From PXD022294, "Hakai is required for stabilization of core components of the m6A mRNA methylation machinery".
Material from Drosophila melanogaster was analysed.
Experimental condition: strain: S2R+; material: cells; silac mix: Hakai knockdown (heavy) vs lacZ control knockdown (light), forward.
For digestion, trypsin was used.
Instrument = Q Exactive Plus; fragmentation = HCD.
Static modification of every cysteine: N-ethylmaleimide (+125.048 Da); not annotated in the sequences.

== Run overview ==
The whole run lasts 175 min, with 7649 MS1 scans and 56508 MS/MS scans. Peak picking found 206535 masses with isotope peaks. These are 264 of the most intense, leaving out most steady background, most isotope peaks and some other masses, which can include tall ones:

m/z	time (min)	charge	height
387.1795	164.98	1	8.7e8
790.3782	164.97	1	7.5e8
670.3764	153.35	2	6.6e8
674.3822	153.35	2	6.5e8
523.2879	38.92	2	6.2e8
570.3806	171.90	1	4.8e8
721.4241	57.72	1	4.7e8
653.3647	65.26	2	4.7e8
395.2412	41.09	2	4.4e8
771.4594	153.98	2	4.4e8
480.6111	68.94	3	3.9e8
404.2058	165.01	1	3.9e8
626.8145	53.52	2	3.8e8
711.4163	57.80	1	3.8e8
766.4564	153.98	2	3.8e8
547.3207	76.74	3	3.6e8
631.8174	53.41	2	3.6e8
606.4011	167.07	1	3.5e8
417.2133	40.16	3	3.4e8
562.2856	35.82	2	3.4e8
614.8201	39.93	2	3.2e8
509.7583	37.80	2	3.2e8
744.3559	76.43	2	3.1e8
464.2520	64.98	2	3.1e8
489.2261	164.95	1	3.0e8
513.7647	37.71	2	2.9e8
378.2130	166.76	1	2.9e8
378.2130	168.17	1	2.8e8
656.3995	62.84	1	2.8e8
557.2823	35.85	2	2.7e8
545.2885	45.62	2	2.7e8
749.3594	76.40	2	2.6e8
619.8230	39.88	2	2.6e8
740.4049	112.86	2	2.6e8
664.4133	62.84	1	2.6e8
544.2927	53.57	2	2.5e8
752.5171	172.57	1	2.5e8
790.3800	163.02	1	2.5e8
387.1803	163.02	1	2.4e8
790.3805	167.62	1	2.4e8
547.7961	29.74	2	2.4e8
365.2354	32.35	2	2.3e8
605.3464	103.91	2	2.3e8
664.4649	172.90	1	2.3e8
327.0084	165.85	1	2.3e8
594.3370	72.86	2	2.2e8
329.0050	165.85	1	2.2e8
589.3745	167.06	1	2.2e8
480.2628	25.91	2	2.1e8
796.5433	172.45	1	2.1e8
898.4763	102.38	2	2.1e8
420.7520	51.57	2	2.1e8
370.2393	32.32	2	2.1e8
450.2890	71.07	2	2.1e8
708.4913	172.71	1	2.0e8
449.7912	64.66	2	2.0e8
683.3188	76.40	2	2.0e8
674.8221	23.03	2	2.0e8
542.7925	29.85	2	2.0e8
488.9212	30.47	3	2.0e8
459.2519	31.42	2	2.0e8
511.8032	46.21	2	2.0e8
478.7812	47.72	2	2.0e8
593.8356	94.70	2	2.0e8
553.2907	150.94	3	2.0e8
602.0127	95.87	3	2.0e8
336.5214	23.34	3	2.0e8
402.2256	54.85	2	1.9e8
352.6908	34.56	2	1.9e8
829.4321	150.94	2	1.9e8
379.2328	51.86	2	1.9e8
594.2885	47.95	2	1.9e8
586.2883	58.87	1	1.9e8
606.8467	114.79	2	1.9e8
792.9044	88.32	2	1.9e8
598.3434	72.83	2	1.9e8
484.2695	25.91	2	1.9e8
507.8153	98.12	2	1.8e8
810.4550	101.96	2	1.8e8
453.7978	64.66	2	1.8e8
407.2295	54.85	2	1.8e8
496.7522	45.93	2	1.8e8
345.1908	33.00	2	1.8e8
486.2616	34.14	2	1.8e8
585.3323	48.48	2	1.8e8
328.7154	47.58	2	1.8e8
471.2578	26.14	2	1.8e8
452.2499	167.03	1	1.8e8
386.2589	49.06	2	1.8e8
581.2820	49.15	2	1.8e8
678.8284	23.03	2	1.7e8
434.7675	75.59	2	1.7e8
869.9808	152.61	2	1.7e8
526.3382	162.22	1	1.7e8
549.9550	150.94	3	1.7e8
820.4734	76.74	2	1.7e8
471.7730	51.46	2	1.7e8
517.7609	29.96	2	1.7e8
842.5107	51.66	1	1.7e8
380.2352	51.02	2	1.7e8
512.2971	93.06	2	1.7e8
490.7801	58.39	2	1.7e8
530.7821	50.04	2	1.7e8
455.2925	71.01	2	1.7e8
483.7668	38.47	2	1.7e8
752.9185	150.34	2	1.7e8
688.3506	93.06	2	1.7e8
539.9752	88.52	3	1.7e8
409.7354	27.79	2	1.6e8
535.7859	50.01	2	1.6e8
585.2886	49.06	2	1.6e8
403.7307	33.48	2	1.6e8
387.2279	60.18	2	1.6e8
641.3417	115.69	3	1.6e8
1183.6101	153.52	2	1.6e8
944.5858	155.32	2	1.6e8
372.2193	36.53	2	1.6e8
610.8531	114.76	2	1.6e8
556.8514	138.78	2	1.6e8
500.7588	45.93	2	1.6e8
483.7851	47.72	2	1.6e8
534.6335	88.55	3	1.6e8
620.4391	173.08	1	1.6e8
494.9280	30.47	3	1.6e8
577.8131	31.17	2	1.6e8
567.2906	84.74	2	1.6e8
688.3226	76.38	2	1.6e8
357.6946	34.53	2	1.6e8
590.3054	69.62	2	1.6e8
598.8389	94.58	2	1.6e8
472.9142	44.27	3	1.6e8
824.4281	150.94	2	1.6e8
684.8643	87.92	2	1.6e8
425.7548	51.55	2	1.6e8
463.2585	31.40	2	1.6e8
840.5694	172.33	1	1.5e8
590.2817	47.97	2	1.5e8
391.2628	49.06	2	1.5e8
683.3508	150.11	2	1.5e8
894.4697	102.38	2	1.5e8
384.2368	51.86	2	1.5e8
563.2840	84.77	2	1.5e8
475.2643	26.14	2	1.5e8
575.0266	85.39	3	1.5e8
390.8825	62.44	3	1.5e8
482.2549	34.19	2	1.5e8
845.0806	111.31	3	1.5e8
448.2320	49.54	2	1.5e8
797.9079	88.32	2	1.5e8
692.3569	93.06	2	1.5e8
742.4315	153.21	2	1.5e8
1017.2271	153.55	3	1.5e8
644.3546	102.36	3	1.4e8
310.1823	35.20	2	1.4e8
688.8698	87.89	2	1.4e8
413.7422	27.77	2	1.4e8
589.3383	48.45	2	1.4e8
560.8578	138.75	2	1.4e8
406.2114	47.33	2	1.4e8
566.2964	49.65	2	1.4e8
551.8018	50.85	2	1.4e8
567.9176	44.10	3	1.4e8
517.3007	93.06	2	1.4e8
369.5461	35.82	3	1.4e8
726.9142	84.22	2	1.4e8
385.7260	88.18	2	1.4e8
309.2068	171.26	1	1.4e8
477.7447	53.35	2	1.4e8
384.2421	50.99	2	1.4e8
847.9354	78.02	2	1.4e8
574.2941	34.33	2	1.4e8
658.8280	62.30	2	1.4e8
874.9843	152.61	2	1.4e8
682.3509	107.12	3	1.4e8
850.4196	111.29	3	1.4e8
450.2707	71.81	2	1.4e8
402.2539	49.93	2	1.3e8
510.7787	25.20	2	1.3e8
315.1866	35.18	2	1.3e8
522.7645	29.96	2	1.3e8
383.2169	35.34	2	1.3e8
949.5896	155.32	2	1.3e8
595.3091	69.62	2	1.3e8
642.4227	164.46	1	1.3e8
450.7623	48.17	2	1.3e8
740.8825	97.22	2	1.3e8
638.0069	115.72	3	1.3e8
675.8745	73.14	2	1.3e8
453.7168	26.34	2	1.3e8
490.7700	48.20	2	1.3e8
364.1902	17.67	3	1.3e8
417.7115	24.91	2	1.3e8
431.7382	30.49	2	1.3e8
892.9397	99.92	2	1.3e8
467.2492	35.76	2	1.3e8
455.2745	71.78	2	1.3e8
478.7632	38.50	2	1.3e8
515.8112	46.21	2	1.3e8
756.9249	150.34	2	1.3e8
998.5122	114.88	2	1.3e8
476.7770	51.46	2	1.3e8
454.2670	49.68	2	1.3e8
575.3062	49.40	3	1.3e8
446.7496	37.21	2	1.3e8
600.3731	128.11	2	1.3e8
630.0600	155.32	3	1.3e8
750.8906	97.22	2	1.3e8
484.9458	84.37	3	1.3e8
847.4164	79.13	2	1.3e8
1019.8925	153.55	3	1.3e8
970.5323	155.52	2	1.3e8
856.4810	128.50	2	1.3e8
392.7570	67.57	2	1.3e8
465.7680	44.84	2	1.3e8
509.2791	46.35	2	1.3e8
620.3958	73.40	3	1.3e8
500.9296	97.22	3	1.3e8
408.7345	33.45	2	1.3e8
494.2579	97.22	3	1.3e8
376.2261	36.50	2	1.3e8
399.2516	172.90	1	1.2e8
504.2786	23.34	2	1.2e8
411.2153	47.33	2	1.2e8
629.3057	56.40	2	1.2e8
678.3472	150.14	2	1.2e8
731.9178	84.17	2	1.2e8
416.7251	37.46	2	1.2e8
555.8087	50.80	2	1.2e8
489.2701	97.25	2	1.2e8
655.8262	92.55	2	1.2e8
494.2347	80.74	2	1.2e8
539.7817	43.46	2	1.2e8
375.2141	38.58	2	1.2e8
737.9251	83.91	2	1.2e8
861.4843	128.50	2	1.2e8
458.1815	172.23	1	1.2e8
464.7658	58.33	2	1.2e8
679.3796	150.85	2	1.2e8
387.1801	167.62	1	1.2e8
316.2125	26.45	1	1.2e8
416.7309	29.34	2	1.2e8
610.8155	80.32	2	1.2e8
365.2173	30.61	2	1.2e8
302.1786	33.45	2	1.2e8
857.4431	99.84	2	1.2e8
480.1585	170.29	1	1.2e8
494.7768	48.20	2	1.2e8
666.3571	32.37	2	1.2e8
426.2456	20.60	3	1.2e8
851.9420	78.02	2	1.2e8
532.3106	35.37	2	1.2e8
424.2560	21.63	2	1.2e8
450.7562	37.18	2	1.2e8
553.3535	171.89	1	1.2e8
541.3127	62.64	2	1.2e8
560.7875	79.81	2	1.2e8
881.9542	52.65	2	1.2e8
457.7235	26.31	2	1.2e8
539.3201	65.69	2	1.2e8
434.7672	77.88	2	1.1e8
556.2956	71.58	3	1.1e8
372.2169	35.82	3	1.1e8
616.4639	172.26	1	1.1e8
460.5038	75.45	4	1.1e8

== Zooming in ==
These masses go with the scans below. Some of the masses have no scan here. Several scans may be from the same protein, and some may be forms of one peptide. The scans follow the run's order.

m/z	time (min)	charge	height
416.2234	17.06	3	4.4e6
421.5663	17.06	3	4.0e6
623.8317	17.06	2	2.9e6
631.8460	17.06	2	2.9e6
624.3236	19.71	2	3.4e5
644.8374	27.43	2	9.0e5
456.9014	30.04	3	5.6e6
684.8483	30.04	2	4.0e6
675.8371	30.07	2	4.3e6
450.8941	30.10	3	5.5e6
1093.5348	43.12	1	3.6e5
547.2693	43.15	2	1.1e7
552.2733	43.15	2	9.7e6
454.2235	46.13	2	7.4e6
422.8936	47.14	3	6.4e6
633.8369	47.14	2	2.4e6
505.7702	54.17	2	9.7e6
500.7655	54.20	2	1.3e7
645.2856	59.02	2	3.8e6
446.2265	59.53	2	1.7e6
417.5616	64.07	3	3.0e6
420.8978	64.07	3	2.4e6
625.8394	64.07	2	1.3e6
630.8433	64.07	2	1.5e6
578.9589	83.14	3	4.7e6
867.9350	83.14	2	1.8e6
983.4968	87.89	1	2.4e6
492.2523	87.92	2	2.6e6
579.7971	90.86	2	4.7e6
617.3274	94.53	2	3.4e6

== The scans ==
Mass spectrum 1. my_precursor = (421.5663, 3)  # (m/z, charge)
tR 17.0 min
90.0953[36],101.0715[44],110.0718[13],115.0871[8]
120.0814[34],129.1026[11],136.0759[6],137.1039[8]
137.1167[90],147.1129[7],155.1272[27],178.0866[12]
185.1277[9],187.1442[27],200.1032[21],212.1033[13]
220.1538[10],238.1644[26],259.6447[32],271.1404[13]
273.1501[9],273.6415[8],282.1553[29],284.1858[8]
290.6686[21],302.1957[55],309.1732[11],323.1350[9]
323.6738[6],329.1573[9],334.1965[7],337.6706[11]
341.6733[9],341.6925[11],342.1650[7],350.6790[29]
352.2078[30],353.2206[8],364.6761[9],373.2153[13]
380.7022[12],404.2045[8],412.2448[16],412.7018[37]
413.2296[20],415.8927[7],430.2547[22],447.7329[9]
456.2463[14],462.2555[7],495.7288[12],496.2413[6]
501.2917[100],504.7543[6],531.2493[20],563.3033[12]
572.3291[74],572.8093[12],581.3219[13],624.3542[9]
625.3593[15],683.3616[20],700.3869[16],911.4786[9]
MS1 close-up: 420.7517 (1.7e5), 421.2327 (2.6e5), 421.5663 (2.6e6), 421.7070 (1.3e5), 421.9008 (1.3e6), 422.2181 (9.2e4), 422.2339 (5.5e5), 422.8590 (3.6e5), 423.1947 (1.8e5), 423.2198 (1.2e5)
Explained peaks: 155.1272 y1+ +K[+8.0142] | 302.1957 y2+ +F | 430.2547 y3+ +Q | 501.2917 y4+ +A | 572.3291 y5+ +A | 700.3869 y6+ +Q | 911.4786 y8+ +PN | 456.2463 y8++ | 581.3219 y10++ +K[+8.0142]N | 238.1644 b2+ +TK[+8.0142] | 352.2078 b3+ +N | 563.3033 b5+ +PN | 282.1553 b5++ | 137.1167 y1-H2O+ | 284.1858 y2-H2O+ | 412.2448 y3-H2O+ | 413.2296 y3-NH3+ | 683.3616 y6-NH3+ | 447.7329 y8-NH3++ | 504.7543 y9-NH3++ | 572.8093 y10-NH3++ | 220.1538 b2-H2O+ | 334.1965 b3-H2O+ | 273.1501 b5-H2O++ | 273.6415 b5-NH3++ | 337.6706 b6-NH3++ | 415.8927 p-NH3+++ | 200.1032 internal QA | 212.1033 internal NP | 271.1404 internal QAA | 462.2555 internal K[+8.0142]NPN | 101.0715 imm(Q) | 120.0814 imm(F)
Assignment: TK[+8.0142]NPNQAAQFK[+8.0142] - 0.99

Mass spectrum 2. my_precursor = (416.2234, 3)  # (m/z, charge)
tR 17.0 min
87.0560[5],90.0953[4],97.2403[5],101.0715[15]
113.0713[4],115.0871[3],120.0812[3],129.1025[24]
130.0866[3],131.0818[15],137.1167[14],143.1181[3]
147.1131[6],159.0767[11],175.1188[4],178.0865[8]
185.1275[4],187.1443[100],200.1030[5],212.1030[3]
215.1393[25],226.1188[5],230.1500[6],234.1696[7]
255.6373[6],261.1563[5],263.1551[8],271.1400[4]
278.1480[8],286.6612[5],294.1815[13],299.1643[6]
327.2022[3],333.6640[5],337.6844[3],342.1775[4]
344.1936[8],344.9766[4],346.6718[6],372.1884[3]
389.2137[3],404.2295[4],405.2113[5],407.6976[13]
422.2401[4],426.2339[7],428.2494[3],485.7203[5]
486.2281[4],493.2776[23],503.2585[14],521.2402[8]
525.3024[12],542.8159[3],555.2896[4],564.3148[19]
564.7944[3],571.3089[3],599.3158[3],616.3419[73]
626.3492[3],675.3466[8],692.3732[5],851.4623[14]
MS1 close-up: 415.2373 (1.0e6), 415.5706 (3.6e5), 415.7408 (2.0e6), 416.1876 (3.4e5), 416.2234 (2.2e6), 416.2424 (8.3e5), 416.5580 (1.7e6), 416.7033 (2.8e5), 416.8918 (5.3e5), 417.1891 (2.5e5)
Explained peaks: 147.1131 y1+ +K | 294.1815 y2+ +F | 422.2401 y3+ +Q | 493.2776 y4+ +A | 564.3148 y5+ +A | 692.3732 y6+ +Q | 230.1500 b2+ +TK | 344.1936 b3+ +N | 555.2896 b5+ +PN | 278.1480 b5++ | 342.1775 b6++ +Q | 129.1025 y1-H2O+ | 130.0866 y1-NH3+ | 404.2295 y3-H2O+ | 405.2113 y3-NH3+ | 675.3466 y6-NH3+ | 564.7944 y10-NH3++ | 333.6640 b6-NH3++ | 271.1400 internal QAA | 87.0560 imm(N) | 101.0715 imm(Q) | 120.0812 imm(F)
Assignment: TKNPNQAAQFK - 0.99

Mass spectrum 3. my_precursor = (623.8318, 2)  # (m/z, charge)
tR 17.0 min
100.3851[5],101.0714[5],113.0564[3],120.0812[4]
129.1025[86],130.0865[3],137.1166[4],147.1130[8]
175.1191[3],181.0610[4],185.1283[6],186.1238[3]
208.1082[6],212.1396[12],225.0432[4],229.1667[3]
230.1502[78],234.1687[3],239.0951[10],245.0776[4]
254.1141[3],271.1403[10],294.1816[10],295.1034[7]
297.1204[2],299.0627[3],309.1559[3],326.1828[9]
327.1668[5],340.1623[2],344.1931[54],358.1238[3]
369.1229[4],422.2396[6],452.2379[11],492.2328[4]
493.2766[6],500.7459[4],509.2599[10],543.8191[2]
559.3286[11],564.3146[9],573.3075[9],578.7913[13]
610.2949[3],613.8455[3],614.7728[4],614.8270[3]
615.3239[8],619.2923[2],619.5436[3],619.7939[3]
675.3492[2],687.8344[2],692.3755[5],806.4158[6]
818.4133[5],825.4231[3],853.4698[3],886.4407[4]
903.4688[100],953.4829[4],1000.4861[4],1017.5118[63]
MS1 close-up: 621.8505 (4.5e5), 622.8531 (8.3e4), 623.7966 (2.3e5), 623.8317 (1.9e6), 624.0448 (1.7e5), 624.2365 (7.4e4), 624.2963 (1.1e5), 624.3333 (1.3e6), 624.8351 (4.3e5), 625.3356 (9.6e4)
The same neutral mass as scan 2, at another charge and at about the same time. The peaks in common include that scan's b2+, b3+, y1+, y2+, y3+, y4+, y5+ and y6+.
Explained peaks: 147.1130 y1+ +K | 294.1816 y2+ +F | 422.2396 y3+ +Q | 493.2766 y4+ +A | 564.3146 y5+ +A | 692.3755 y6+ +Q | 806.4158 y7+ +N | 903.4688 y8+ +P | 452.2379 y8++ | 1017.5118 y9+ +N | 509.2599 y9++ | 573.3075 y10++ +K | 230.1502 b2+ +TK | 344.1931 b3+ +N | 825.4231 b8+ | 953.4829 b9+ +Q | 129.1025 y1-H2O+ | 130.0865 y1-NH3+ | 675.3492 y6-NH3+ | 886.4407 y8-NH3+ | 1000.4861 y9-NH3+ | 500.7459 y9-NH3++ | 212.1396 b2-H2O+ | 326.1828 b3-H2O+ | 327.1668 b3-NH3+ | 614.8270 p-H2O++ | 615.3239 p-NH3++ | 271.1403 internal QAA | 340.1623 internal PNQ | 610.2949 internal PNQAAQ | 101.0714 imm(Q) | 120.0812 imm(F)
Assignment: TKNPNQAAQFK - 0.99

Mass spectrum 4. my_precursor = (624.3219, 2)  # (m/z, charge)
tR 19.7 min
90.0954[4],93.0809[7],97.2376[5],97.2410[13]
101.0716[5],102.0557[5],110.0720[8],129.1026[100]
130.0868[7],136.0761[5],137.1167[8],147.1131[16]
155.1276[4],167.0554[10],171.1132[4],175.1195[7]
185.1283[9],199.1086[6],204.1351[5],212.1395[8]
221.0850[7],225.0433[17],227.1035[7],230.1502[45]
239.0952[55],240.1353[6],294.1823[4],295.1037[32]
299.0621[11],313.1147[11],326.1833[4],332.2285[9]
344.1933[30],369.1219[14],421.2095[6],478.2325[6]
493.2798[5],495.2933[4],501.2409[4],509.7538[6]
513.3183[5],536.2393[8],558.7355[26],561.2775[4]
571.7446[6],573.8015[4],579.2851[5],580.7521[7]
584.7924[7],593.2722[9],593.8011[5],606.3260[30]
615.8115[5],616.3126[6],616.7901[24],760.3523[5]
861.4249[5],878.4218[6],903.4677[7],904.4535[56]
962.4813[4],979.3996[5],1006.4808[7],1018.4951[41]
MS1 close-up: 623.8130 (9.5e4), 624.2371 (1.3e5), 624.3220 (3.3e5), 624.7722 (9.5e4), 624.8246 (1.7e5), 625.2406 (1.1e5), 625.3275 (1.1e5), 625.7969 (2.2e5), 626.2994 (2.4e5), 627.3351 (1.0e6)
Against scan 3, the neutral mass is about 0.98 Da heavier. Recurring here: scan 3's b2+, b3+, y1+, y2+ and y4+. Moved by the same mass, divided by the ion's charge: that scan's y8+ to 904.4535, y9+ to 1018.4951, y9++ to 509.7538, y10++ to 573.8015.
Explained peaks: 147.1131 y1+ +K | 294.1823 y2+ +F | 493.2798 y4+ +AQ | 904.4535 y8+ | 1018.4951 y9+ +N | 509.7538 y9++ | 573.8015 y10++ +K | 230.1502 b2+ +TK | 344.1933 b3+ +N | 129.1026 y1-H2O+ | 130.0868 y1-NH3+ | 501.2409 y9-NH3++ | 212.1395 b2-H2O+ | 326.1833 b3-H2O+ | 615.8115 p-NH3++ | 101.0716 imm(Q) | 616.3126 p-NH3++ 13C
Assignment: TKNPNQ[+0.9840]AAQFK - 0.55 or TKNPN[+0.9840]QAAQFK - 0.40

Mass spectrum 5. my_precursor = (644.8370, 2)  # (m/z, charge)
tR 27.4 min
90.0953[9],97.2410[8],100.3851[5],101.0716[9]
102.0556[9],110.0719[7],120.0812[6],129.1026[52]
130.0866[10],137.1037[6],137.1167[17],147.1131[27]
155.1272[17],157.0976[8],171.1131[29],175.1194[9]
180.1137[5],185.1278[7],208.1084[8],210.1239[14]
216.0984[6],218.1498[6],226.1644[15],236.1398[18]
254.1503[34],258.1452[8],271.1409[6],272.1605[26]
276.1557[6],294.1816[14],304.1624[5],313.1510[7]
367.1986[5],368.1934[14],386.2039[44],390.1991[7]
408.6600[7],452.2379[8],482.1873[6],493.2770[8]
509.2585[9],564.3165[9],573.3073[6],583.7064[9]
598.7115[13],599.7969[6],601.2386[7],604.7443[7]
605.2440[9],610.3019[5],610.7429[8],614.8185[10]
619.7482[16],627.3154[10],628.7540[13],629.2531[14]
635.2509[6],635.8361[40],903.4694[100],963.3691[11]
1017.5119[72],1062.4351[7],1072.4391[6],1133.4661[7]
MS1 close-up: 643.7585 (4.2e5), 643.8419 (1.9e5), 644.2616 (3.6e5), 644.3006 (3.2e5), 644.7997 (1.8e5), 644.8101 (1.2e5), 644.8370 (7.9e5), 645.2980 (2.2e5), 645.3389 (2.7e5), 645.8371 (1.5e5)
Against scan 3, this peptide measures about 42.01 Da heavier. The peaks in common include scan 3's y2+, y4+, y5+, y8+, y8++, y9+, y9++ and y10++. Shifted by that mass: scan 3's b2+ to 272.1605, b3+ to 386.2039.
Explained peaks: 147.1131 y1+ +K | 294.1816 y2+ +F | 493.2770 y4+ +AQ | 564.3165 y5+ +A | 903.4694 y8+ +PNQ | 452.2379 y8++ | 1017.5119 y9+ +N | 509.2585 y9++ | 573.3073 y10++ +K | 272.1605 b2+ +[+42.0106]-TK | 386.2039 b3+ +N | 129.1026 y1-H2O+ | 130.0866 y1-NH3+ | 254.1503 b2-H2O+ | 368.1934 b3-H2O+ | 635.8361 p-H2O++ | 271.1409 internal QAA | 101.0716 imm(Q) | 120.0812 imm(F)
Assignment: [+42.0106]-TKNPNQAAQFK - 0.90

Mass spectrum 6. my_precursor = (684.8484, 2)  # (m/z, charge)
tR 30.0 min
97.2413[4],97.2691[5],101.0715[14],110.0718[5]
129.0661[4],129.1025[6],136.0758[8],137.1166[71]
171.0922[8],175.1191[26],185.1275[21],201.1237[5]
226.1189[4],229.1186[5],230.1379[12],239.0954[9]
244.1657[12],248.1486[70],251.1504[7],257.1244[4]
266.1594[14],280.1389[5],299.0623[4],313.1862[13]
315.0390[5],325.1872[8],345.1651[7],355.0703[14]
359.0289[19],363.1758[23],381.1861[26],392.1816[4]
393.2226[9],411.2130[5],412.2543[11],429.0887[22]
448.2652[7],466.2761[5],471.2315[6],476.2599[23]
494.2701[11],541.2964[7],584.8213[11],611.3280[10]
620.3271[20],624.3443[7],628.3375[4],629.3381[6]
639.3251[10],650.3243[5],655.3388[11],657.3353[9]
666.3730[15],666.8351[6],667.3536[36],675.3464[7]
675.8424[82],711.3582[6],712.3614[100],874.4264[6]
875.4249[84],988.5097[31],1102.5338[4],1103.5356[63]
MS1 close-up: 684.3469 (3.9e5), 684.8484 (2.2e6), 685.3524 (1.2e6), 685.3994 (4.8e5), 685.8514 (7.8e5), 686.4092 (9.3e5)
Explained peaks: 185.1275 y1+ +R[+10.0083] | 313.1862 y2+ +Q | 412.2543 y3+ +V | 541.2964 y4+ +E | 655.3388 y5+ +N | 712.3614 y6+ +G | 875.4249 y7+ +Y | 988.5097 y8+ +L | 1103.5356 y9+ +D | 620.3271 y10++ +K[+8.0142] | 266.1594 b2+ +EK[+8.0142] | 381.1861 b3+ +D | 494.2701 b4+ +L | 657.3353 b5+ +Y | 248.1486 b2-H2O+ | 363.1758 b3-H2O+ | 476.2599 b4-H2O+ | 639.3251 b5-H2O+ | 466.2761 a4+ | 629.3381 a5+ | 675.8424 p-H2O++ | 201.1237 internal DL-CO | 229.1186 internal DL | 392.1816 internal DLY | 101.0715 imm(Q) | 136.0758 imm(Y)
Assignment: EK[+8.0142]DLYGNEVQR[+10.0083] - 0.99

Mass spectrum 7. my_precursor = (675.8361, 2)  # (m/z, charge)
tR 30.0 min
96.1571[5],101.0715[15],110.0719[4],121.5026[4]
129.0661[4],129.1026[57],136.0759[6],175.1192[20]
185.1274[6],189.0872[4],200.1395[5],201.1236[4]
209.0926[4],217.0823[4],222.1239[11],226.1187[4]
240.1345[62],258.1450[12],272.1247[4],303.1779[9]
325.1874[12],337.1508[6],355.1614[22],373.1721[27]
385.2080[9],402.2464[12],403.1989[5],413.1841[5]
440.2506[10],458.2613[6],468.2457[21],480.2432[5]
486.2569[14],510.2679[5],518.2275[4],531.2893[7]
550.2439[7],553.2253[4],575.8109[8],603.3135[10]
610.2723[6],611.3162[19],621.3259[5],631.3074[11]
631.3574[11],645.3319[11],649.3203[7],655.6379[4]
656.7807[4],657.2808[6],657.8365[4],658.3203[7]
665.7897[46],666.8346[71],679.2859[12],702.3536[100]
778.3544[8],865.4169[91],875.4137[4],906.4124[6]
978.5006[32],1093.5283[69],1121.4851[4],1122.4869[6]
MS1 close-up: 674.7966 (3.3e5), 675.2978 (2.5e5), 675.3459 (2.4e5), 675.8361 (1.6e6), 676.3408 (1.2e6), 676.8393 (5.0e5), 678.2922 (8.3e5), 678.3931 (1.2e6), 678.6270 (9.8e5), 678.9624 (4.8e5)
Explained peaks: 175.1192 y1+ +R | 303.1779 y2+ +Q | 402.2464 y3+ +V | 531.2893 y4+ +E | 645.3319 y5+ +N | 702.3536 y6+ +G | 865.4169 y7+ +Y | 978.5006 y8+ +L | 1093.5283 y9+ +D | 611.3162 y10++ +K | 258.1450 b2+ +EK | 373.1721 b3+ +D | 486.2569 b4+ +L | 649.3203 b5+ +Y | 240.1345 b2-H2O+ | 355.1614 b3-H2O+ | 468.2457 b4-H2O+ | 631.3074 b5-H2O+ | 458.2613 a4+ | 621.3259 a5+ | 666.8346 p-H2O++ | 101.0715 imm(Q) | 136.0759 imm(Y)
Assignment: EKDLYGNEVQR - 0.99

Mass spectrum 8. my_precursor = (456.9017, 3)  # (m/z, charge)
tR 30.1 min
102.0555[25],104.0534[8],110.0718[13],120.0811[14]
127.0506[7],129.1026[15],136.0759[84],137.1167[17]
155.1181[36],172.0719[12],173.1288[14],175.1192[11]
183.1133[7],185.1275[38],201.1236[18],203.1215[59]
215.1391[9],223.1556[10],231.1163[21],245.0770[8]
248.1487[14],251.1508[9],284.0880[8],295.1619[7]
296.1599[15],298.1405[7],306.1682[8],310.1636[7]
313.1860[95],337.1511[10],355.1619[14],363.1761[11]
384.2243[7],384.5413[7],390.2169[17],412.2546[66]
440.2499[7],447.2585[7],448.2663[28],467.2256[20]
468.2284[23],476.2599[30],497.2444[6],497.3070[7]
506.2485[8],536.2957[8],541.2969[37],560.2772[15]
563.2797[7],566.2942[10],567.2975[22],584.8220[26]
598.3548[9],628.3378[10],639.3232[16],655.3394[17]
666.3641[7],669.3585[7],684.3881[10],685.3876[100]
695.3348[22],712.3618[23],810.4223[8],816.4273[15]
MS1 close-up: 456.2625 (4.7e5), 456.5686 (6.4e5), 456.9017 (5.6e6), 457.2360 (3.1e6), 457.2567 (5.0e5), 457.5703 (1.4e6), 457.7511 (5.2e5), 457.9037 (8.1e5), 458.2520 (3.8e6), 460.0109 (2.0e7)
Same neutral mass as scan 6, at another charge and at about the same time. Shared peaks include scan 6's y1+, y2+, y3+, y4+, y5+ and y6+.
Explained peaks: 185.1275 y1+ +R[+10.0083] | 313.1860 y2+ +Q | 412.2546 y3+ +V | 541.2969 y4+ +E | 655.3394 y5+ +N | 712.3618 y6+ +G | 296.1599 y2-NH3+ | 695.3348 y6-NH3+ | 248.1487 b2-H2O+ | 363.1761 b3-H2O+ | 476.2599 b4-H2O+ | 639.3232 b5-H2O+ | 102.0555 a1+ | 172.0719 internal GN | 136.0759 imm(Y)
Assignment: EK[+8.0142]DLYGNEVQR[+10.0083] - 0.99

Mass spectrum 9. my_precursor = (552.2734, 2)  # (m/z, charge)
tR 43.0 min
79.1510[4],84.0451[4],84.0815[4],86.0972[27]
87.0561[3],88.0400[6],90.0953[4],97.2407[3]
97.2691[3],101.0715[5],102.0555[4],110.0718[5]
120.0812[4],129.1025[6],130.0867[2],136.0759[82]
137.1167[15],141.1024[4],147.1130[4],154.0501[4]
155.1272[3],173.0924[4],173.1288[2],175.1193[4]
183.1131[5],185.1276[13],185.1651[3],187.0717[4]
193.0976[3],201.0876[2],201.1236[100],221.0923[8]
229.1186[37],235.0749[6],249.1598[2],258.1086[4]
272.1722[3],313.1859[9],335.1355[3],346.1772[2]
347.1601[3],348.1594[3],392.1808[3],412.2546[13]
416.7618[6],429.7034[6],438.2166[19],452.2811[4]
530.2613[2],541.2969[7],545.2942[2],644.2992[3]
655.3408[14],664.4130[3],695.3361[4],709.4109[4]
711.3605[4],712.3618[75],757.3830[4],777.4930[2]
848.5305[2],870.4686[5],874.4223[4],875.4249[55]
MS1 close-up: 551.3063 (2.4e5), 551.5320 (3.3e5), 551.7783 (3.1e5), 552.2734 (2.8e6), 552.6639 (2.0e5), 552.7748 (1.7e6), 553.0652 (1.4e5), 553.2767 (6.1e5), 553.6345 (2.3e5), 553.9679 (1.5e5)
Compared with scan 6, the neutral mass is about 265.15 Da lighter. Shared peaks include that scan's y1+, y2+, y3+, y4+, y5+, y6+ and y7+. Shifted by that mass: scan 6's b4+ to 229.1186 (b2+ here), b5+ to 392.1808 (b3+ here).
Explained peaks: 185.1276 y1+ +R[+10.0083] | 313.1859 y2+ +Q | 412.2546 y3+ +V | 541.2969 y4+ +E | 655.3408 y5+ +N | 712.3618 y6+ +G | 875.4249 y7+ +Y | 438.2166 y7++ | 229.1186 b2+ +DL | 392.1808 b3+ +Y | 695.3361 y6-NH3+ | 429.7034 y7-NH3++ | 88.0400 a1+ | 201.1236 a2+ | 193.0976 internal YG-CO | 221.0923 internal YG | 335.1355 internal YGN | 84.0451 imm(E-H2O) | 86.0972 imm(L/I) | 87.0561 imm(N) | 101.0715 imm(Q) | 102.0555 imm(E) | 136.0759 imm(Y)
Assignment: DLYGNEVQR[+10.0083] - 0.99

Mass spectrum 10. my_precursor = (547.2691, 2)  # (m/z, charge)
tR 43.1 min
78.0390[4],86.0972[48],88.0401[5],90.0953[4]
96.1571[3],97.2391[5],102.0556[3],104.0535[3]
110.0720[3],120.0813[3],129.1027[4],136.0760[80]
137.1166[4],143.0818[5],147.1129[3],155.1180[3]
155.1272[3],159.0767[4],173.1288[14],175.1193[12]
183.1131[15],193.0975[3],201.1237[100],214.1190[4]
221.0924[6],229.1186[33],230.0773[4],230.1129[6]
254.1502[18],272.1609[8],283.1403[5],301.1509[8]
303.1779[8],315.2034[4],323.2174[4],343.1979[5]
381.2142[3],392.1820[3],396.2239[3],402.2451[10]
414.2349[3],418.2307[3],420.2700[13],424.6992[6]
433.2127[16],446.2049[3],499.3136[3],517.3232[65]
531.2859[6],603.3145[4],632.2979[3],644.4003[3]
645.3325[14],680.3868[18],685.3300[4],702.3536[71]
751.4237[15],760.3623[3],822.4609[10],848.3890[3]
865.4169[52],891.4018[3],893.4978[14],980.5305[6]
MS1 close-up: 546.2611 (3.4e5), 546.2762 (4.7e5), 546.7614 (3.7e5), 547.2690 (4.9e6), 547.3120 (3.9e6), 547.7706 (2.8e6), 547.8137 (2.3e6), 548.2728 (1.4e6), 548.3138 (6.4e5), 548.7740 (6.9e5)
Relative to scan 9, this peptide measures about 10.01 Da lighter. Recurring here: scan 9's b2+ and b3+. Shifted by that mass: that scan's y1+ to 175.1193, y2+ to 303.1779, y3+ to 402.2451, y4+ to 531.2859, y5+ to 645.3325.
Explained peaks: 175.1193 y1+ +R | 303.1779 y2+ +Q | 402.2451 y3+ +V | 531.2859 y4+ +E | 645.3325 y5+ +N | 702.3536 y6+ +G | 865.4169 y7+ +Y | 433.2127 y7++ | 229.1186 b2+ +DL | 392.1820 b3+ +Y | 685.3300 y6-NH3+ | 848.3890 y7-NH3+ | 424.6992 y7-NH3++ | 88.0401 a1+ | 201.1237 a2+ | 193.0975 internal YG-CO | 221.0924 internal YG | 86.0972 imm(L/I) | 102.0556 imm(E) | 136.0760 imm(Y)
Assignment: DLYGNEVQR - 0.99

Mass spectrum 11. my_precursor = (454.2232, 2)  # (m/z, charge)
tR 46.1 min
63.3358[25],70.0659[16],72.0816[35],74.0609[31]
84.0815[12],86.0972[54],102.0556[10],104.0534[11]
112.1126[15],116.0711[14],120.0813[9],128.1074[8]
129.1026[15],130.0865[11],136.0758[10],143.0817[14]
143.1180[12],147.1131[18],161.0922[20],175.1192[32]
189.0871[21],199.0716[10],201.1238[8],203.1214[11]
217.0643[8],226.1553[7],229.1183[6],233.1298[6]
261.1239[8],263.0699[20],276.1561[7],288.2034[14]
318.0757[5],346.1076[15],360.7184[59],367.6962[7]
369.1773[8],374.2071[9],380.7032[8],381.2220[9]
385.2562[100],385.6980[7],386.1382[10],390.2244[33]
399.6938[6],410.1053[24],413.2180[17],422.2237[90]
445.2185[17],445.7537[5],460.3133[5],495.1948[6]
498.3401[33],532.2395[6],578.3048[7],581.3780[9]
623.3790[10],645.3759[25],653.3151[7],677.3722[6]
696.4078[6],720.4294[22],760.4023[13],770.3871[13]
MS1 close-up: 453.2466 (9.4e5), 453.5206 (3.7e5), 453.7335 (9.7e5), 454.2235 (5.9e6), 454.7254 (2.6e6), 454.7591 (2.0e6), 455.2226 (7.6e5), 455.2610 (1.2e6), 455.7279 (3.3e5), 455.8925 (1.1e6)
Explained peaks: 175.1192 y1+ +R | 288.2034 y2+ +L | 385.2562 y3+ +P | 498.3401 y4+ +L | 645.3759 y5+ +M[+15.9949] | 760.4023 y6+ +D | 380.7032 y6++ | 263.0699 b2+ +M[+15.9949]D | 410.1053 b3+ +M[+15.9949] | 581.3780 y5-CH4SO+ | 696.4078 y6-CH4SO+ | 199.0716 b2-CH4SO+ | 346.1076 b3-CH4SO+ | 422.2237 p-CH4SO++ | 445.2185 p-H2O++ | 70.0659 imm(P) | 86.0972 imm(L/I) | 104.0534 imm(M)
Assignment: M[+15.9949]DM[+15.9949]LPLR - 0.99

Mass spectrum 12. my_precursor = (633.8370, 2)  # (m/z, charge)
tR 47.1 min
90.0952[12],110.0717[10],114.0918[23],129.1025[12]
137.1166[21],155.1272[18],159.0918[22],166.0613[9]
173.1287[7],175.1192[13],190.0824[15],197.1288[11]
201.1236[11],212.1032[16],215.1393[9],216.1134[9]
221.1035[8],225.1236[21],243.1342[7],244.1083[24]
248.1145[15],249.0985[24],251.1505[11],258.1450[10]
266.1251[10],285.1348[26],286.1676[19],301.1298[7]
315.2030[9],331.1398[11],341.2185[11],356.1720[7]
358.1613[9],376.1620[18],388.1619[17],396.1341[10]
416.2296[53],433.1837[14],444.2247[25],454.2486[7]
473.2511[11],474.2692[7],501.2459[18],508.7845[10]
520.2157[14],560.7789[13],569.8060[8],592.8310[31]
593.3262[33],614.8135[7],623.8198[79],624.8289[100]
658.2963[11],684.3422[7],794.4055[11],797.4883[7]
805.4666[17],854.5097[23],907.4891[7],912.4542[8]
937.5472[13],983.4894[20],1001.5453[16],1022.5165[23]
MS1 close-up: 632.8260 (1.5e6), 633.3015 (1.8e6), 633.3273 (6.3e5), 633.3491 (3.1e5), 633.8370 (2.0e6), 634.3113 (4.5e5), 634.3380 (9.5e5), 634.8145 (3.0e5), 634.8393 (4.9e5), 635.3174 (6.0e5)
Explained peaks: 175.1192 y1+ +R | 474.2692 y4+ +EAV | 797.4883 y7+ +PLL | 854.5097 y8+ +G | 1001.5453 y9+ +M[+15.9949] | 569.8060 y10++ +H | 266.1251 b2+ +QH | 937.5472 y9-CH4SO+ | 248.1145 b2-H2O+ | 249.0985 b2-NH3+ | 396.1341 b3-NH3+ | 624.8289 p-H2O++ | 110.0717 imm(H)
Assignment: QHM[+15.9949]GPLLEAVR - 0.99

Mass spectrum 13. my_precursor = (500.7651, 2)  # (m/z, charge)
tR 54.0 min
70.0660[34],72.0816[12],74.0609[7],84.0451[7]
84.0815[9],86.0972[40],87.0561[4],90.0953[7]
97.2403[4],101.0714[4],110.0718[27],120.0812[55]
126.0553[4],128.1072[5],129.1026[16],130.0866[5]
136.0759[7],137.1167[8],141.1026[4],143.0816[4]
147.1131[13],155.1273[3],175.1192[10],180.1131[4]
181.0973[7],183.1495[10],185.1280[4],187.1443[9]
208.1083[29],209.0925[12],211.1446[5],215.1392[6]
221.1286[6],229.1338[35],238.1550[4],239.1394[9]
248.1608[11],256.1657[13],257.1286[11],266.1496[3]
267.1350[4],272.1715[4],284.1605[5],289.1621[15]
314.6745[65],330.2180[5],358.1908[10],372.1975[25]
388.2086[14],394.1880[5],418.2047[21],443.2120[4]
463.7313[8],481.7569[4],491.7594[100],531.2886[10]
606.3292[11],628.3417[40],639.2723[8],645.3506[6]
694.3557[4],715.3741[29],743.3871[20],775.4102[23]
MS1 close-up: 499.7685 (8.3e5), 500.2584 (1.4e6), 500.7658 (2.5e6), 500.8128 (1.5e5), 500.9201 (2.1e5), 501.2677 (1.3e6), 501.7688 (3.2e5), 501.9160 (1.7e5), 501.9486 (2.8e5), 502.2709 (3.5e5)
Explained peaks: 175.1192 y1+ +R | 289.1621 y2+ +N | 418.2047 y3+ +E | 531.2886 y4+ +I | 266.1496 y4++ | 628.3417 y5+ +P | 314.6745 y5++ | 775.4102 y6+ +F | 388.2086 y6++ | 208.1083 b2-H2O+ | 209.0925 b2-NH3+ | 694.3557 b6-H2O+ | 101.0714 a1+ | 491.7594 p-H2O++ | 183.1495 internal PI-CO | 211.1446 internal PI | 70.0660 imm(P) | 84.0451 imm(E-H2O) | 86.0972 imm(L/I) | 87.0561 imm(N) | 120.0812 imm(F)
Assignment: QPFPIENR - 0.99

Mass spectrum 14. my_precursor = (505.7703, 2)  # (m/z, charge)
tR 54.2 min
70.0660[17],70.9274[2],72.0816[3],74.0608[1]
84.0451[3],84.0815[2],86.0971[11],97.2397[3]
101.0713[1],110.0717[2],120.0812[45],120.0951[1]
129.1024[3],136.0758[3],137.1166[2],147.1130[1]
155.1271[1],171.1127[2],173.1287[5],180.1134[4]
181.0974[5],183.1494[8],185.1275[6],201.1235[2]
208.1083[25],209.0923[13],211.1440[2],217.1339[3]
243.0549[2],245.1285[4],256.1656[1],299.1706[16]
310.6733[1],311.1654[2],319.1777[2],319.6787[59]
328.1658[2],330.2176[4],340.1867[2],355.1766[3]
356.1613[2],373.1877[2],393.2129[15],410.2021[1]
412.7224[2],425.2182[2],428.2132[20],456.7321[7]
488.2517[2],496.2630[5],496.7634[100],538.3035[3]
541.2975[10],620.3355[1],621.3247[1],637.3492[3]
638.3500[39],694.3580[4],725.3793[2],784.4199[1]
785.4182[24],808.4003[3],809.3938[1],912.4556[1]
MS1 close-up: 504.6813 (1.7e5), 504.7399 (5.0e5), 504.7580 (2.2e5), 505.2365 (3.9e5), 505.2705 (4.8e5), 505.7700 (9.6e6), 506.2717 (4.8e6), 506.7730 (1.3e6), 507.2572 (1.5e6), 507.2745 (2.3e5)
Compared with scan 13, the neutral mass is about 10.01 Da heavier. Shifted by that mass: scan 13's y1+ to 185.1275, y2+ to 299.1706, y3+ to 428.2132, y4+ to 541.2975, y5+ to 638.3500.
Explained peaks: 185.1275 y1+ +R[+10.0083] | 299.1706 y2+ +N | 428.2132 y3+ +E | 541.2975 y4+ +I | 638.3500 y5+ +P | 319.6787 y5++ | 785.4182 y6+ +F | 393.2129 y6++ | 373.1877 b3+ +QPF | 410.2021 y3-H2O+ | 620.3355 y5-H2O+ | 621.3247 y5-NH3+ | 310.6733 y5-H2O++ | 311.1654 y5-NH3++ | 208.1083 b2-H2O+ | 209.0923 b2-NH3+ | 355.1766 b3-H2O+ | 356.1613 b3-NH3+ | 694.3580 b6-H2O+ | 808.4003 b7-H2O+ | 101.0713 a1+ | 496.7634 p-H2O++ | 183.1494 internal PI-CO | 211.1440 internal PI | 217.1339 internal PF-CO | 245.1285 internal PF | 340.1867 internal PIE | 70.0660 imm(P) | 84.0451 imm(E-H2O) | 86.0971 imm(L/I) | 120.0812 imm(F)
Assignment: QPFPIENR[+10.0083] - 0.99

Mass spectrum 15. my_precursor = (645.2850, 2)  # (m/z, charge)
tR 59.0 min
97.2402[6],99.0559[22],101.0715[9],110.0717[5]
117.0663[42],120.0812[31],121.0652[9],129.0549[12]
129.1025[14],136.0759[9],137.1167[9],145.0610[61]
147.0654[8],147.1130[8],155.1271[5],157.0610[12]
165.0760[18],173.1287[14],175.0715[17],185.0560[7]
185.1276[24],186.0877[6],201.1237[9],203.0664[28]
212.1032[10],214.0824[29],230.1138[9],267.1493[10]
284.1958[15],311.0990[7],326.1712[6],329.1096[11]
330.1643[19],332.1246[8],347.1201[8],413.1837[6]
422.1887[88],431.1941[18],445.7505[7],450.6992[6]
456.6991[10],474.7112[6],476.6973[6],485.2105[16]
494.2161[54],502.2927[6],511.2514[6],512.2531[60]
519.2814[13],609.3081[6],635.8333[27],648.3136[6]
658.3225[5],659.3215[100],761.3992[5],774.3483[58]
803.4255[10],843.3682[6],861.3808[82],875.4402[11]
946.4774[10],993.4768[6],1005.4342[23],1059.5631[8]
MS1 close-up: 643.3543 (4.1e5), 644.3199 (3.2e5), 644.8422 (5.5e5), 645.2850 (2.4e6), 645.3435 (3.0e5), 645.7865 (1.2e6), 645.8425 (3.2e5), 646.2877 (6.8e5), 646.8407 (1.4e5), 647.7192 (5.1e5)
Explained peaks: none
Assignment: unknown

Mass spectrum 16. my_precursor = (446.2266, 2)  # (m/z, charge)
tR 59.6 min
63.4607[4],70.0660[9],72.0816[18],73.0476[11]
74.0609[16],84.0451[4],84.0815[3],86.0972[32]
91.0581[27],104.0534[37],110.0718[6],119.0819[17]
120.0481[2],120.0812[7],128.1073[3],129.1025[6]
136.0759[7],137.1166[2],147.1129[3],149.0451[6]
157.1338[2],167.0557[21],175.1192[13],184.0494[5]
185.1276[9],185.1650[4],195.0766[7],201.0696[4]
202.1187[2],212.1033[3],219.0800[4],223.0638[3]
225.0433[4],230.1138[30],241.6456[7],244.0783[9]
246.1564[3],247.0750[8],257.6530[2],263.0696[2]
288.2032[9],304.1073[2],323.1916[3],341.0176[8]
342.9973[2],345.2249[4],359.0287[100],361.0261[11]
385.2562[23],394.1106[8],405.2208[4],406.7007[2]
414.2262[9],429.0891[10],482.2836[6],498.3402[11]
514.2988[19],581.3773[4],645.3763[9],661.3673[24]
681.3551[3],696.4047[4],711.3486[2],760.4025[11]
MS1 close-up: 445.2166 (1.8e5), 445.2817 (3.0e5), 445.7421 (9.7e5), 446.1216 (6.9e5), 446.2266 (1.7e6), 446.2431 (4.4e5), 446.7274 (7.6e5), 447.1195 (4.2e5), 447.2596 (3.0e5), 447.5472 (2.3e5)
Compared with scan 11, the neutral mass is about 15.99 Da lighter. Shared peaks include scan 11's y1+, y2+, y3+, y4+, y5+ and y6+. Shifted by that mass: scan 11's b2+ to 247.0750, b3+ to 394.1106.
Explained peaks: 175.1192 y1+ +R | 288.2032 y2+ +L | 385.2562 y3+ +P | 498.3402 y4+ +L | 645.3763 y5+ +M[+15.9949] | 323.1916 y5++ | 760.4025 y6+ +D | 247.0750 b2+ +MD | 394.1106 b3+ +M[+15.9949] | 581.3773 y5-CH4SO+ | 696.4047 y6-CH4SO+ | 219.0800 a2+ | 414.2262 p-CH4SO++ | 70.0660 imm(P) | 86.0972 imm(L/I) | 104.0534 imm(M)
Assignment: MDM[+15.9949]LPLR - 0.99

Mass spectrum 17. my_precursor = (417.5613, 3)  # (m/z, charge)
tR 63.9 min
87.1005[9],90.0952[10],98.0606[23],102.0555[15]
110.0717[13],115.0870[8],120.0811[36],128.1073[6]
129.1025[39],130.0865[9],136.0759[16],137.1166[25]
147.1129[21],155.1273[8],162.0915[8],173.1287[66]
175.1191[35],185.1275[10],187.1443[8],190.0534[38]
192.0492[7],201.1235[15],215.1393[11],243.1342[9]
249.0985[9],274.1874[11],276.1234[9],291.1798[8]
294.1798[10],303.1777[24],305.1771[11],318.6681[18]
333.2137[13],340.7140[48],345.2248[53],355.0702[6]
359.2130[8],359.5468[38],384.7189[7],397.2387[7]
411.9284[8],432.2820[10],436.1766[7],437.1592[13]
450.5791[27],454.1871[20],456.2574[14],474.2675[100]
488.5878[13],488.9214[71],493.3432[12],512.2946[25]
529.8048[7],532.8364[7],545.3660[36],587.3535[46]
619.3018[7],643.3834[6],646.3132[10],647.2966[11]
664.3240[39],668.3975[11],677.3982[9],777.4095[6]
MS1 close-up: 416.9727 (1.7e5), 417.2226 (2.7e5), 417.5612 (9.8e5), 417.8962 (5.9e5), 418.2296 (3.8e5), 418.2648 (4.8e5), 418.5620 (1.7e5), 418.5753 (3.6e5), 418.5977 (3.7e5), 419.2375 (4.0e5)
Explained peaks: 175.1191 y1+ +R | 274.1874 y2+ +V | 345.2248 y3+ +A | 474.2675 y4+ +E | 587.3535 y5+ +L | 294.1798 y5++ | 454.1871 b4+ | 276.1234 b5++ +P | 664.3240 b6+ +L | 777.4095 b7+ +L | 456.2574 y4-H2O+ | 249.0985 b2-NH3+ | 436.1766 b4-H2O+ | 437.1592 b4-NH3+ | 646.3132 b6-H2O+ | 647.2966 b6-NH3+ | 102.0555 imm(E) | 110.0717 imm(H)
Assignment: QHMGPLLEAVR - 0.99

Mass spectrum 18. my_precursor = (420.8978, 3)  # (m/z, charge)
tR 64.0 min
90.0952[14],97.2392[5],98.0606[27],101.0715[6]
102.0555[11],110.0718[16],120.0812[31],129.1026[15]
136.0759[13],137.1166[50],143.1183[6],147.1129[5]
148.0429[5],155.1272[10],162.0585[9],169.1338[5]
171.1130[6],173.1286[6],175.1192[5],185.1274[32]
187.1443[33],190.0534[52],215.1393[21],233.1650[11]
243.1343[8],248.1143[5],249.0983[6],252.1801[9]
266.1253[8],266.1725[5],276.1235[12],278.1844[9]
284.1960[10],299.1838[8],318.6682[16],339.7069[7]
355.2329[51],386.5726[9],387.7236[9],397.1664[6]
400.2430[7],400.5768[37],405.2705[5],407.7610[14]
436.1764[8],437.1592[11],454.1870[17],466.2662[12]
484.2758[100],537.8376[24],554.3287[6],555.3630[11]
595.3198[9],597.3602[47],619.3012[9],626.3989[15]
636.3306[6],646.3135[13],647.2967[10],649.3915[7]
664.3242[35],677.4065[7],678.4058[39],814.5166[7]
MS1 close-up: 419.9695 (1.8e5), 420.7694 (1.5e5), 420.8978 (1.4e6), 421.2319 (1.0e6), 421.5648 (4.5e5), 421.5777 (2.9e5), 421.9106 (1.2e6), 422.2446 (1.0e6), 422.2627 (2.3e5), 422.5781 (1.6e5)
Compared with scan 17, the neutral mass is about 10.01 Da heavier. Recurring here: scan 17's b4+, b5++ and b6+. Shifted by that mass: scan 17's y1+ to 185.1274, y2+ to 284.1960, y3+ to 355.2329, y4+ to 484.2758, y5+ to 597.3602.
Explained peaks: 185.1274 y1+ +R[+10.0083] | 284.1960 y2+ +V | 355.2329 y3+ +A | 484.2758 y4+ +E | 597.3602 y5+ +L | 299.1838 y5++ | 266.1253 b2+ +QH | 397.1664 b3+ +M | 454.1870 b4+ +G | 276.1235 b5++ +P | 664.3242 b6+ +L | 466.2662 y4-H2O+ | 248.1143 b2-H2O+ | 249.0983 b2-NH3+ | 436.1764 b4-H2O+ | 437.1592 b4-NH3+ | 646.3135 b6-H2O+ | 647.2967 b6-NH3+ | 101.0715 a1+ | 636.3306 a6+ | 143.1183 internal AV-CO | 171.1130 internal AV | 215.1393 internal LE-CO | 243.1343 internal LE | 102.0555 imm(E) | 110.0718 imm(H)
Assignment: QHMGPLLEAVR[+10.0083] - 0.99

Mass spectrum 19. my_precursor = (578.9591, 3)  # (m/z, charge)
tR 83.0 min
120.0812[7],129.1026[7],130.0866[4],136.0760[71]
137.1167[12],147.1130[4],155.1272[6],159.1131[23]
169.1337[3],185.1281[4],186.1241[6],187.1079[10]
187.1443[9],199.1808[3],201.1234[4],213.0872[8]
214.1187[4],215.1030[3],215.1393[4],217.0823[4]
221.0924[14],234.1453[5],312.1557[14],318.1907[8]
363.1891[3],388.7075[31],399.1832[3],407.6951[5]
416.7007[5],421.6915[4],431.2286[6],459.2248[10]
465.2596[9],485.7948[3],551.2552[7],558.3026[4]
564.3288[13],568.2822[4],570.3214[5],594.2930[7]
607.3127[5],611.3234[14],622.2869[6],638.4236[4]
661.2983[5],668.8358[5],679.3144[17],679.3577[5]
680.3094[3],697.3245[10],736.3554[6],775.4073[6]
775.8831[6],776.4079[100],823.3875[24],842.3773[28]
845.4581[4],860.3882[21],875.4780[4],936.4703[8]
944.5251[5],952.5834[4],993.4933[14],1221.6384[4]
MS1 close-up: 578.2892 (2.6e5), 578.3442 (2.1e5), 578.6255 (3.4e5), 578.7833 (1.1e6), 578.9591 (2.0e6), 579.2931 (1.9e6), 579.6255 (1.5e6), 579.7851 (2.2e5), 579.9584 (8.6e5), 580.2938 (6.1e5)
Explained peaks: 155.1272 y1+ +K[+8.0142] | 318.1907 y2+ +Y | 465.2596 y3+ +F | 564.3288 y4+ +V | 679.3577 y5+ +D | 776.4079 y6+ +P | 388.7075 y6++ | 875.4780 y7+ +V | 217.0823 b2+ +ES | 697.3245 b6+ | 860.3882 b7+ +Y | 137.1167 y1-H2O+ | 551.2552 b5-H2O+ | 679.3144 b6-H2O+ | 842.3773 b7-H2O+ | 421.6915 b7-H2O++ | 187.1079 internal DV-CO | 213.0872 internal PD | 215.1030 internal DV | 312.1557 internal VPD | 459.2248 internal PDVF | 622.2869 internal PDVFY | 120.0812 imm(F) | 136.0760 imm(Y)
Assignment: ESTDK[+8.0142]QYVPDVFYK[+8.0142] - 0.99

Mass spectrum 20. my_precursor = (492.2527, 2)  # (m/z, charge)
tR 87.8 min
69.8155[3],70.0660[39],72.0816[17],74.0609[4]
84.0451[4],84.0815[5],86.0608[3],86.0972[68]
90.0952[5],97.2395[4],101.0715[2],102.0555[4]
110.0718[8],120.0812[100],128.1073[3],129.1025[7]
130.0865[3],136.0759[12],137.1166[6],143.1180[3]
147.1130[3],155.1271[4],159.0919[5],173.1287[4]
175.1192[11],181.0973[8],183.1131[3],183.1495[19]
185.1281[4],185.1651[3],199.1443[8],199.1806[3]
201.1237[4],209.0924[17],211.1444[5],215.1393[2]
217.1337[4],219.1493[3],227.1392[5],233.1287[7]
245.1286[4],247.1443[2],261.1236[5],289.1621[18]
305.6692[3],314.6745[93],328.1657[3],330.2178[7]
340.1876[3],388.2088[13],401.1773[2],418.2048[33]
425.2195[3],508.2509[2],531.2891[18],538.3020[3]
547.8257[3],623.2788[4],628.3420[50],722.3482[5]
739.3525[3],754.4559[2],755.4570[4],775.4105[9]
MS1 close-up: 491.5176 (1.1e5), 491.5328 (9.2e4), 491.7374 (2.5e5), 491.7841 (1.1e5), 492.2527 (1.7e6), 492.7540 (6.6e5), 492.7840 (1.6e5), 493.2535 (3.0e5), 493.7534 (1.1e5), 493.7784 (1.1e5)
Relative to scan 13, this peptide measures about 17.02 Da lighter. The peaks in common include scan 13's y1+, y2+, y3+, y4+, y5+, y5++, y6+ and y6++.
Explained peaks: 175.1192 y1+ +R | 289.1621 y2+ +N | 418.2048 y3+ +E | 531.2891 y4+ +I | 628.3420 y5+ +P | 314.6745 y5++ | 775.4105 y6+ +F | 388.2088 y6++ | 209.0924 b2+ +[-17.0265]-QP | 401.1773 y3-NH3+ | 305.6692 y5-H2O++ | 84.0451 a1+ | 181.0973 a2+ | 328.1657 a3+ | 183.1495 internal PI-CO | 211.1444 internal PI | 217.1337 internal PF-CO | 245.1286 internal PF | 340.1876 internal PIE | 70.0660 imm(P) | 86.0972 imm(L/I) | 101.0715 imm(Q) | 102.0555 imm(E) | 120.0812 imm(F)
Assignment: [-17.0265]-QPFPIENR - 0.99

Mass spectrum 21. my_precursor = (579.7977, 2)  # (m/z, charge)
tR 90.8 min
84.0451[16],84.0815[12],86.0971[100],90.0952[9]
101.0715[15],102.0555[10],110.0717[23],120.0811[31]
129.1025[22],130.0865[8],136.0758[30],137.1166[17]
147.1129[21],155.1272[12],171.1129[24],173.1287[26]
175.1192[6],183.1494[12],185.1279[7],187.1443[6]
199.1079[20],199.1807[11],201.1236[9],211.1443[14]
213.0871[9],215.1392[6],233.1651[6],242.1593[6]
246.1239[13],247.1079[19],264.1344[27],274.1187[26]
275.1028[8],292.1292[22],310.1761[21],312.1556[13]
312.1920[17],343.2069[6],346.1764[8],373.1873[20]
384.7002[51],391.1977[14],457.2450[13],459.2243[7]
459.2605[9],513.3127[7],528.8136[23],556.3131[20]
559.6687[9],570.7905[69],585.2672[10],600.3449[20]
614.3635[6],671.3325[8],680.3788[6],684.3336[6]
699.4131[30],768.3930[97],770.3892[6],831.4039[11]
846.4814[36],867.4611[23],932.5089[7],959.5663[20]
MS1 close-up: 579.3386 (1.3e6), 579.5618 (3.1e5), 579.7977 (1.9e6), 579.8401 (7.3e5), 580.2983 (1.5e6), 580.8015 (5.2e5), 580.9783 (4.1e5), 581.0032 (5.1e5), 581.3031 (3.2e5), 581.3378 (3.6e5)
Explained peaks: 147.1129 y1+ +K | 310.1761 y2+ +Y | 457.2450 y3+ +F | 556.3131 y4+ +V | 768.3930 y6+ +PD | 384.7002 y6++ | 867.4611 y7+ +V | 292.1292 b2+ +QY | 391.1977 b3+ +V | 129.1025 y1-H2O+ | 130.0865 y1-NH3+ | 274.1187 b2-H2O+ | 275.1028 b2-NH3+ | 373.1873 b3-H2O+ | 585.2672 b5-H2O+ | 684.3336 b6-H2O+ | 831.4039 b7-H2O+ | 101.0715 a1+ | 264.1344 a2+ | 570.7905 p-H2O++ | 213.0871 internal PD | 312.1556 internal VPD | 459.2243 internal PDVF | 84.0451 imm(Q-NH3) | 84.0815 imm(K-NH3) | 120.0811 imm(F) | 136.0758 imm(Y)
Assignment: QYVPDVFYK - 0.99

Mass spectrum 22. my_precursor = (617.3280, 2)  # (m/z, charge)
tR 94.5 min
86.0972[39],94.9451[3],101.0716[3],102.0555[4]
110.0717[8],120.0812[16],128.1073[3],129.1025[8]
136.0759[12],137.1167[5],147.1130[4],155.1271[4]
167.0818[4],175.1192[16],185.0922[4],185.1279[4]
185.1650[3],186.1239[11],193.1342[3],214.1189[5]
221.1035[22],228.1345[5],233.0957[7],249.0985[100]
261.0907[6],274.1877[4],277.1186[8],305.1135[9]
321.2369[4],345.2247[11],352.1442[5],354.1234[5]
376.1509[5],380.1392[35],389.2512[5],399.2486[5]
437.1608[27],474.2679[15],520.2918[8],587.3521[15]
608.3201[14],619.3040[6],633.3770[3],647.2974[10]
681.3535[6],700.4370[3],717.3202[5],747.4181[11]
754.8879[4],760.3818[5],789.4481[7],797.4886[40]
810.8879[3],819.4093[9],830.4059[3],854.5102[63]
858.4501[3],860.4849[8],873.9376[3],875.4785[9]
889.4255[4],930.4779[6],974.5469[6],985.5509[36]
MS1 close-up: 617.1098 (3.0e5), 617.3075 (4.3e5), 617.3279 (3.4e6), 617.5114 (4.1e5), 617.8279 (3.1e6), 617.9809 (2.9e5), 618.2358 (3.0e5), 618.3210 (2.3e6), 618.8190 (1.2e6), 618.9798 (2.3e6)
Compared with scan 17, the neutral mass is about 17.02 Da lighter. The peaks in common include scan 17's y1+, y2+, y3+, y4+ and y5+. Moved by the same mass: scan 17's b4+ to 437.1608, b6+ to 647.2974, b7+ to 760.3818.
Explained peaks: 175.1192 y1+ +R | 274.1877 y2+ +V | 345.2247 y3+ +A | 474.2679 y4+ +E | 587.3521 y5+ +L | 700.4370 y6+ +L | 797.4886 y7+ +P | 399.2486 y7++ | 854.5102 y8+ +G | 985.5509 y9+ +M | 249.0985 b2+ +[-17.0265]-QH | 380.1392 b3+ +M | 437.1608 b4+ +G | 647.2974 b6+ +PL | 760.3818 b7+ +L | 889.4255 b8+ +E | 221.1035 a2+ | 352.1442 a3+ | 619.3040 a6+ | 608.3201 p-H2O++ | 86.0972 imm(L/I) | 101.0716 imm(Q) | 102.0555 imm(E) | 110.0717 imm(H)
Assignment: [-17.0265]-QHMGPLLEAVR - 0.99

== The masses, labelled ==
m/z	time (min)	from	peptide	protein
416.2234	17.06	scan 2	TKNPNQAAQFK	Npl4
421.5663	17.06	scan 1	TK[+8.0142]NPNQAAQFK[+8.0142]	Npl4
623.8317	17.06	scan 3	TKNPNQAAQFK	Npl4
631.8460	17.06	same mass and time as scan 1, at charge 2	TK[+8.0142]NPNQAAQFK[+8.0142]	Npl4
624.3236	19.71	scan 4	TKNPNQ[+0.9840]AAQFK (site uncertain)	Npl4
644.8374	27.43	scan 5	[+42.0106]-TKNPNQAAQFK	Npl4
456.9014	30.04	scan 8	EK[+8.0142]DLYGNEVQR[+10.0083]	Npl4
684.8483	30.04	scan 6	EK[+8.0142]DLYGNEVQR[+10.0083]	Npl4
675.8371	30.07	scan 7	EKDLYGNEVQR	Npl4
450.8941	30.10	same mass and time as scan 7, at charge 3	EKDLYGNEVQR	Npl4
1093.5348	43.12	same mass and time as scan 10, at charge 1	DLYGNEVQR	Npl4
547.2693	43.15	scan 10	DLYGNEVQR	Npl4
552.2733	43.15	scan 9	DLYGNEVQR[+10.0083]	Npl4
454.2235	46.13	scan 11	M[+15.9949]DM[+15.9949]LPLR	Npl4
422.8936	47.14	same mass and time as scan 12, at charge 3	QHM[+15.9949]GPLLEAVR	Npl4
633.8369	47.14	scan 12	QHM[+15.9949]GPLLEAVR	Npl4
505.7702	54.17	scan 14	QPFPIENR[+10.0083]	Npl4
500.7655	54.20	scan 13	QPFPIENR	Npl4
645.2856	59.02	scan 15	not assigned	-
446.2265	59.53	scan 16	MDM[+15.9949]LPLR	Npl4
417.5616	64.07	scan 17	QHMGPLLEAVR	Npl4
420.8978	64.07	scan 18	QHMGPLLEAVR[+10.0083]	Npl4
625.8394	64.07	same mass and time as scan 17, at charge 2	QHMGPLLEAVR	Npl4
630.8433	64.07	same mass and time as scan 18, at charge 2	QHMGPLLEAVR[+10.0083]	Npl4
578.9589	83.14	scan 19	ESTDK[+8.0142]QYVPDVFYK[+8.0142]	Npl4
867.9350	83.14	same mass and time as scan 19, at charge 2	ESTDK[+8.0142]QYVPDVFYK[+8.0142]	Npl4
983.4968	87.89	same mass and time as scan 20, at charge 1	[-17.0265]-QPFPIENR	Npl4
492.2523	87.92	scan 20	[-17.0265]-QPFPIENR	Npl4
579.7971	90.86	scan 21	QYVPDVFYK	Npl4
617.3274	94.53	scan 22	[-17.0265]-QHMGPLLEAVR	Npl4

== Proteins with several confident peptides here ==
- Scans 1, 2, 3, 4, 5, 6, 7, 8, 9, 10, 11, 12, 13, 14, 16, 17, 18, 19, 20, 21 and 22: 8 peptides of Nuclear protein localization protein 4 homolog (Npl4, Q9VBP9). These scans cover residues 448-472, 505-512 and 552-580 of its 652 residues.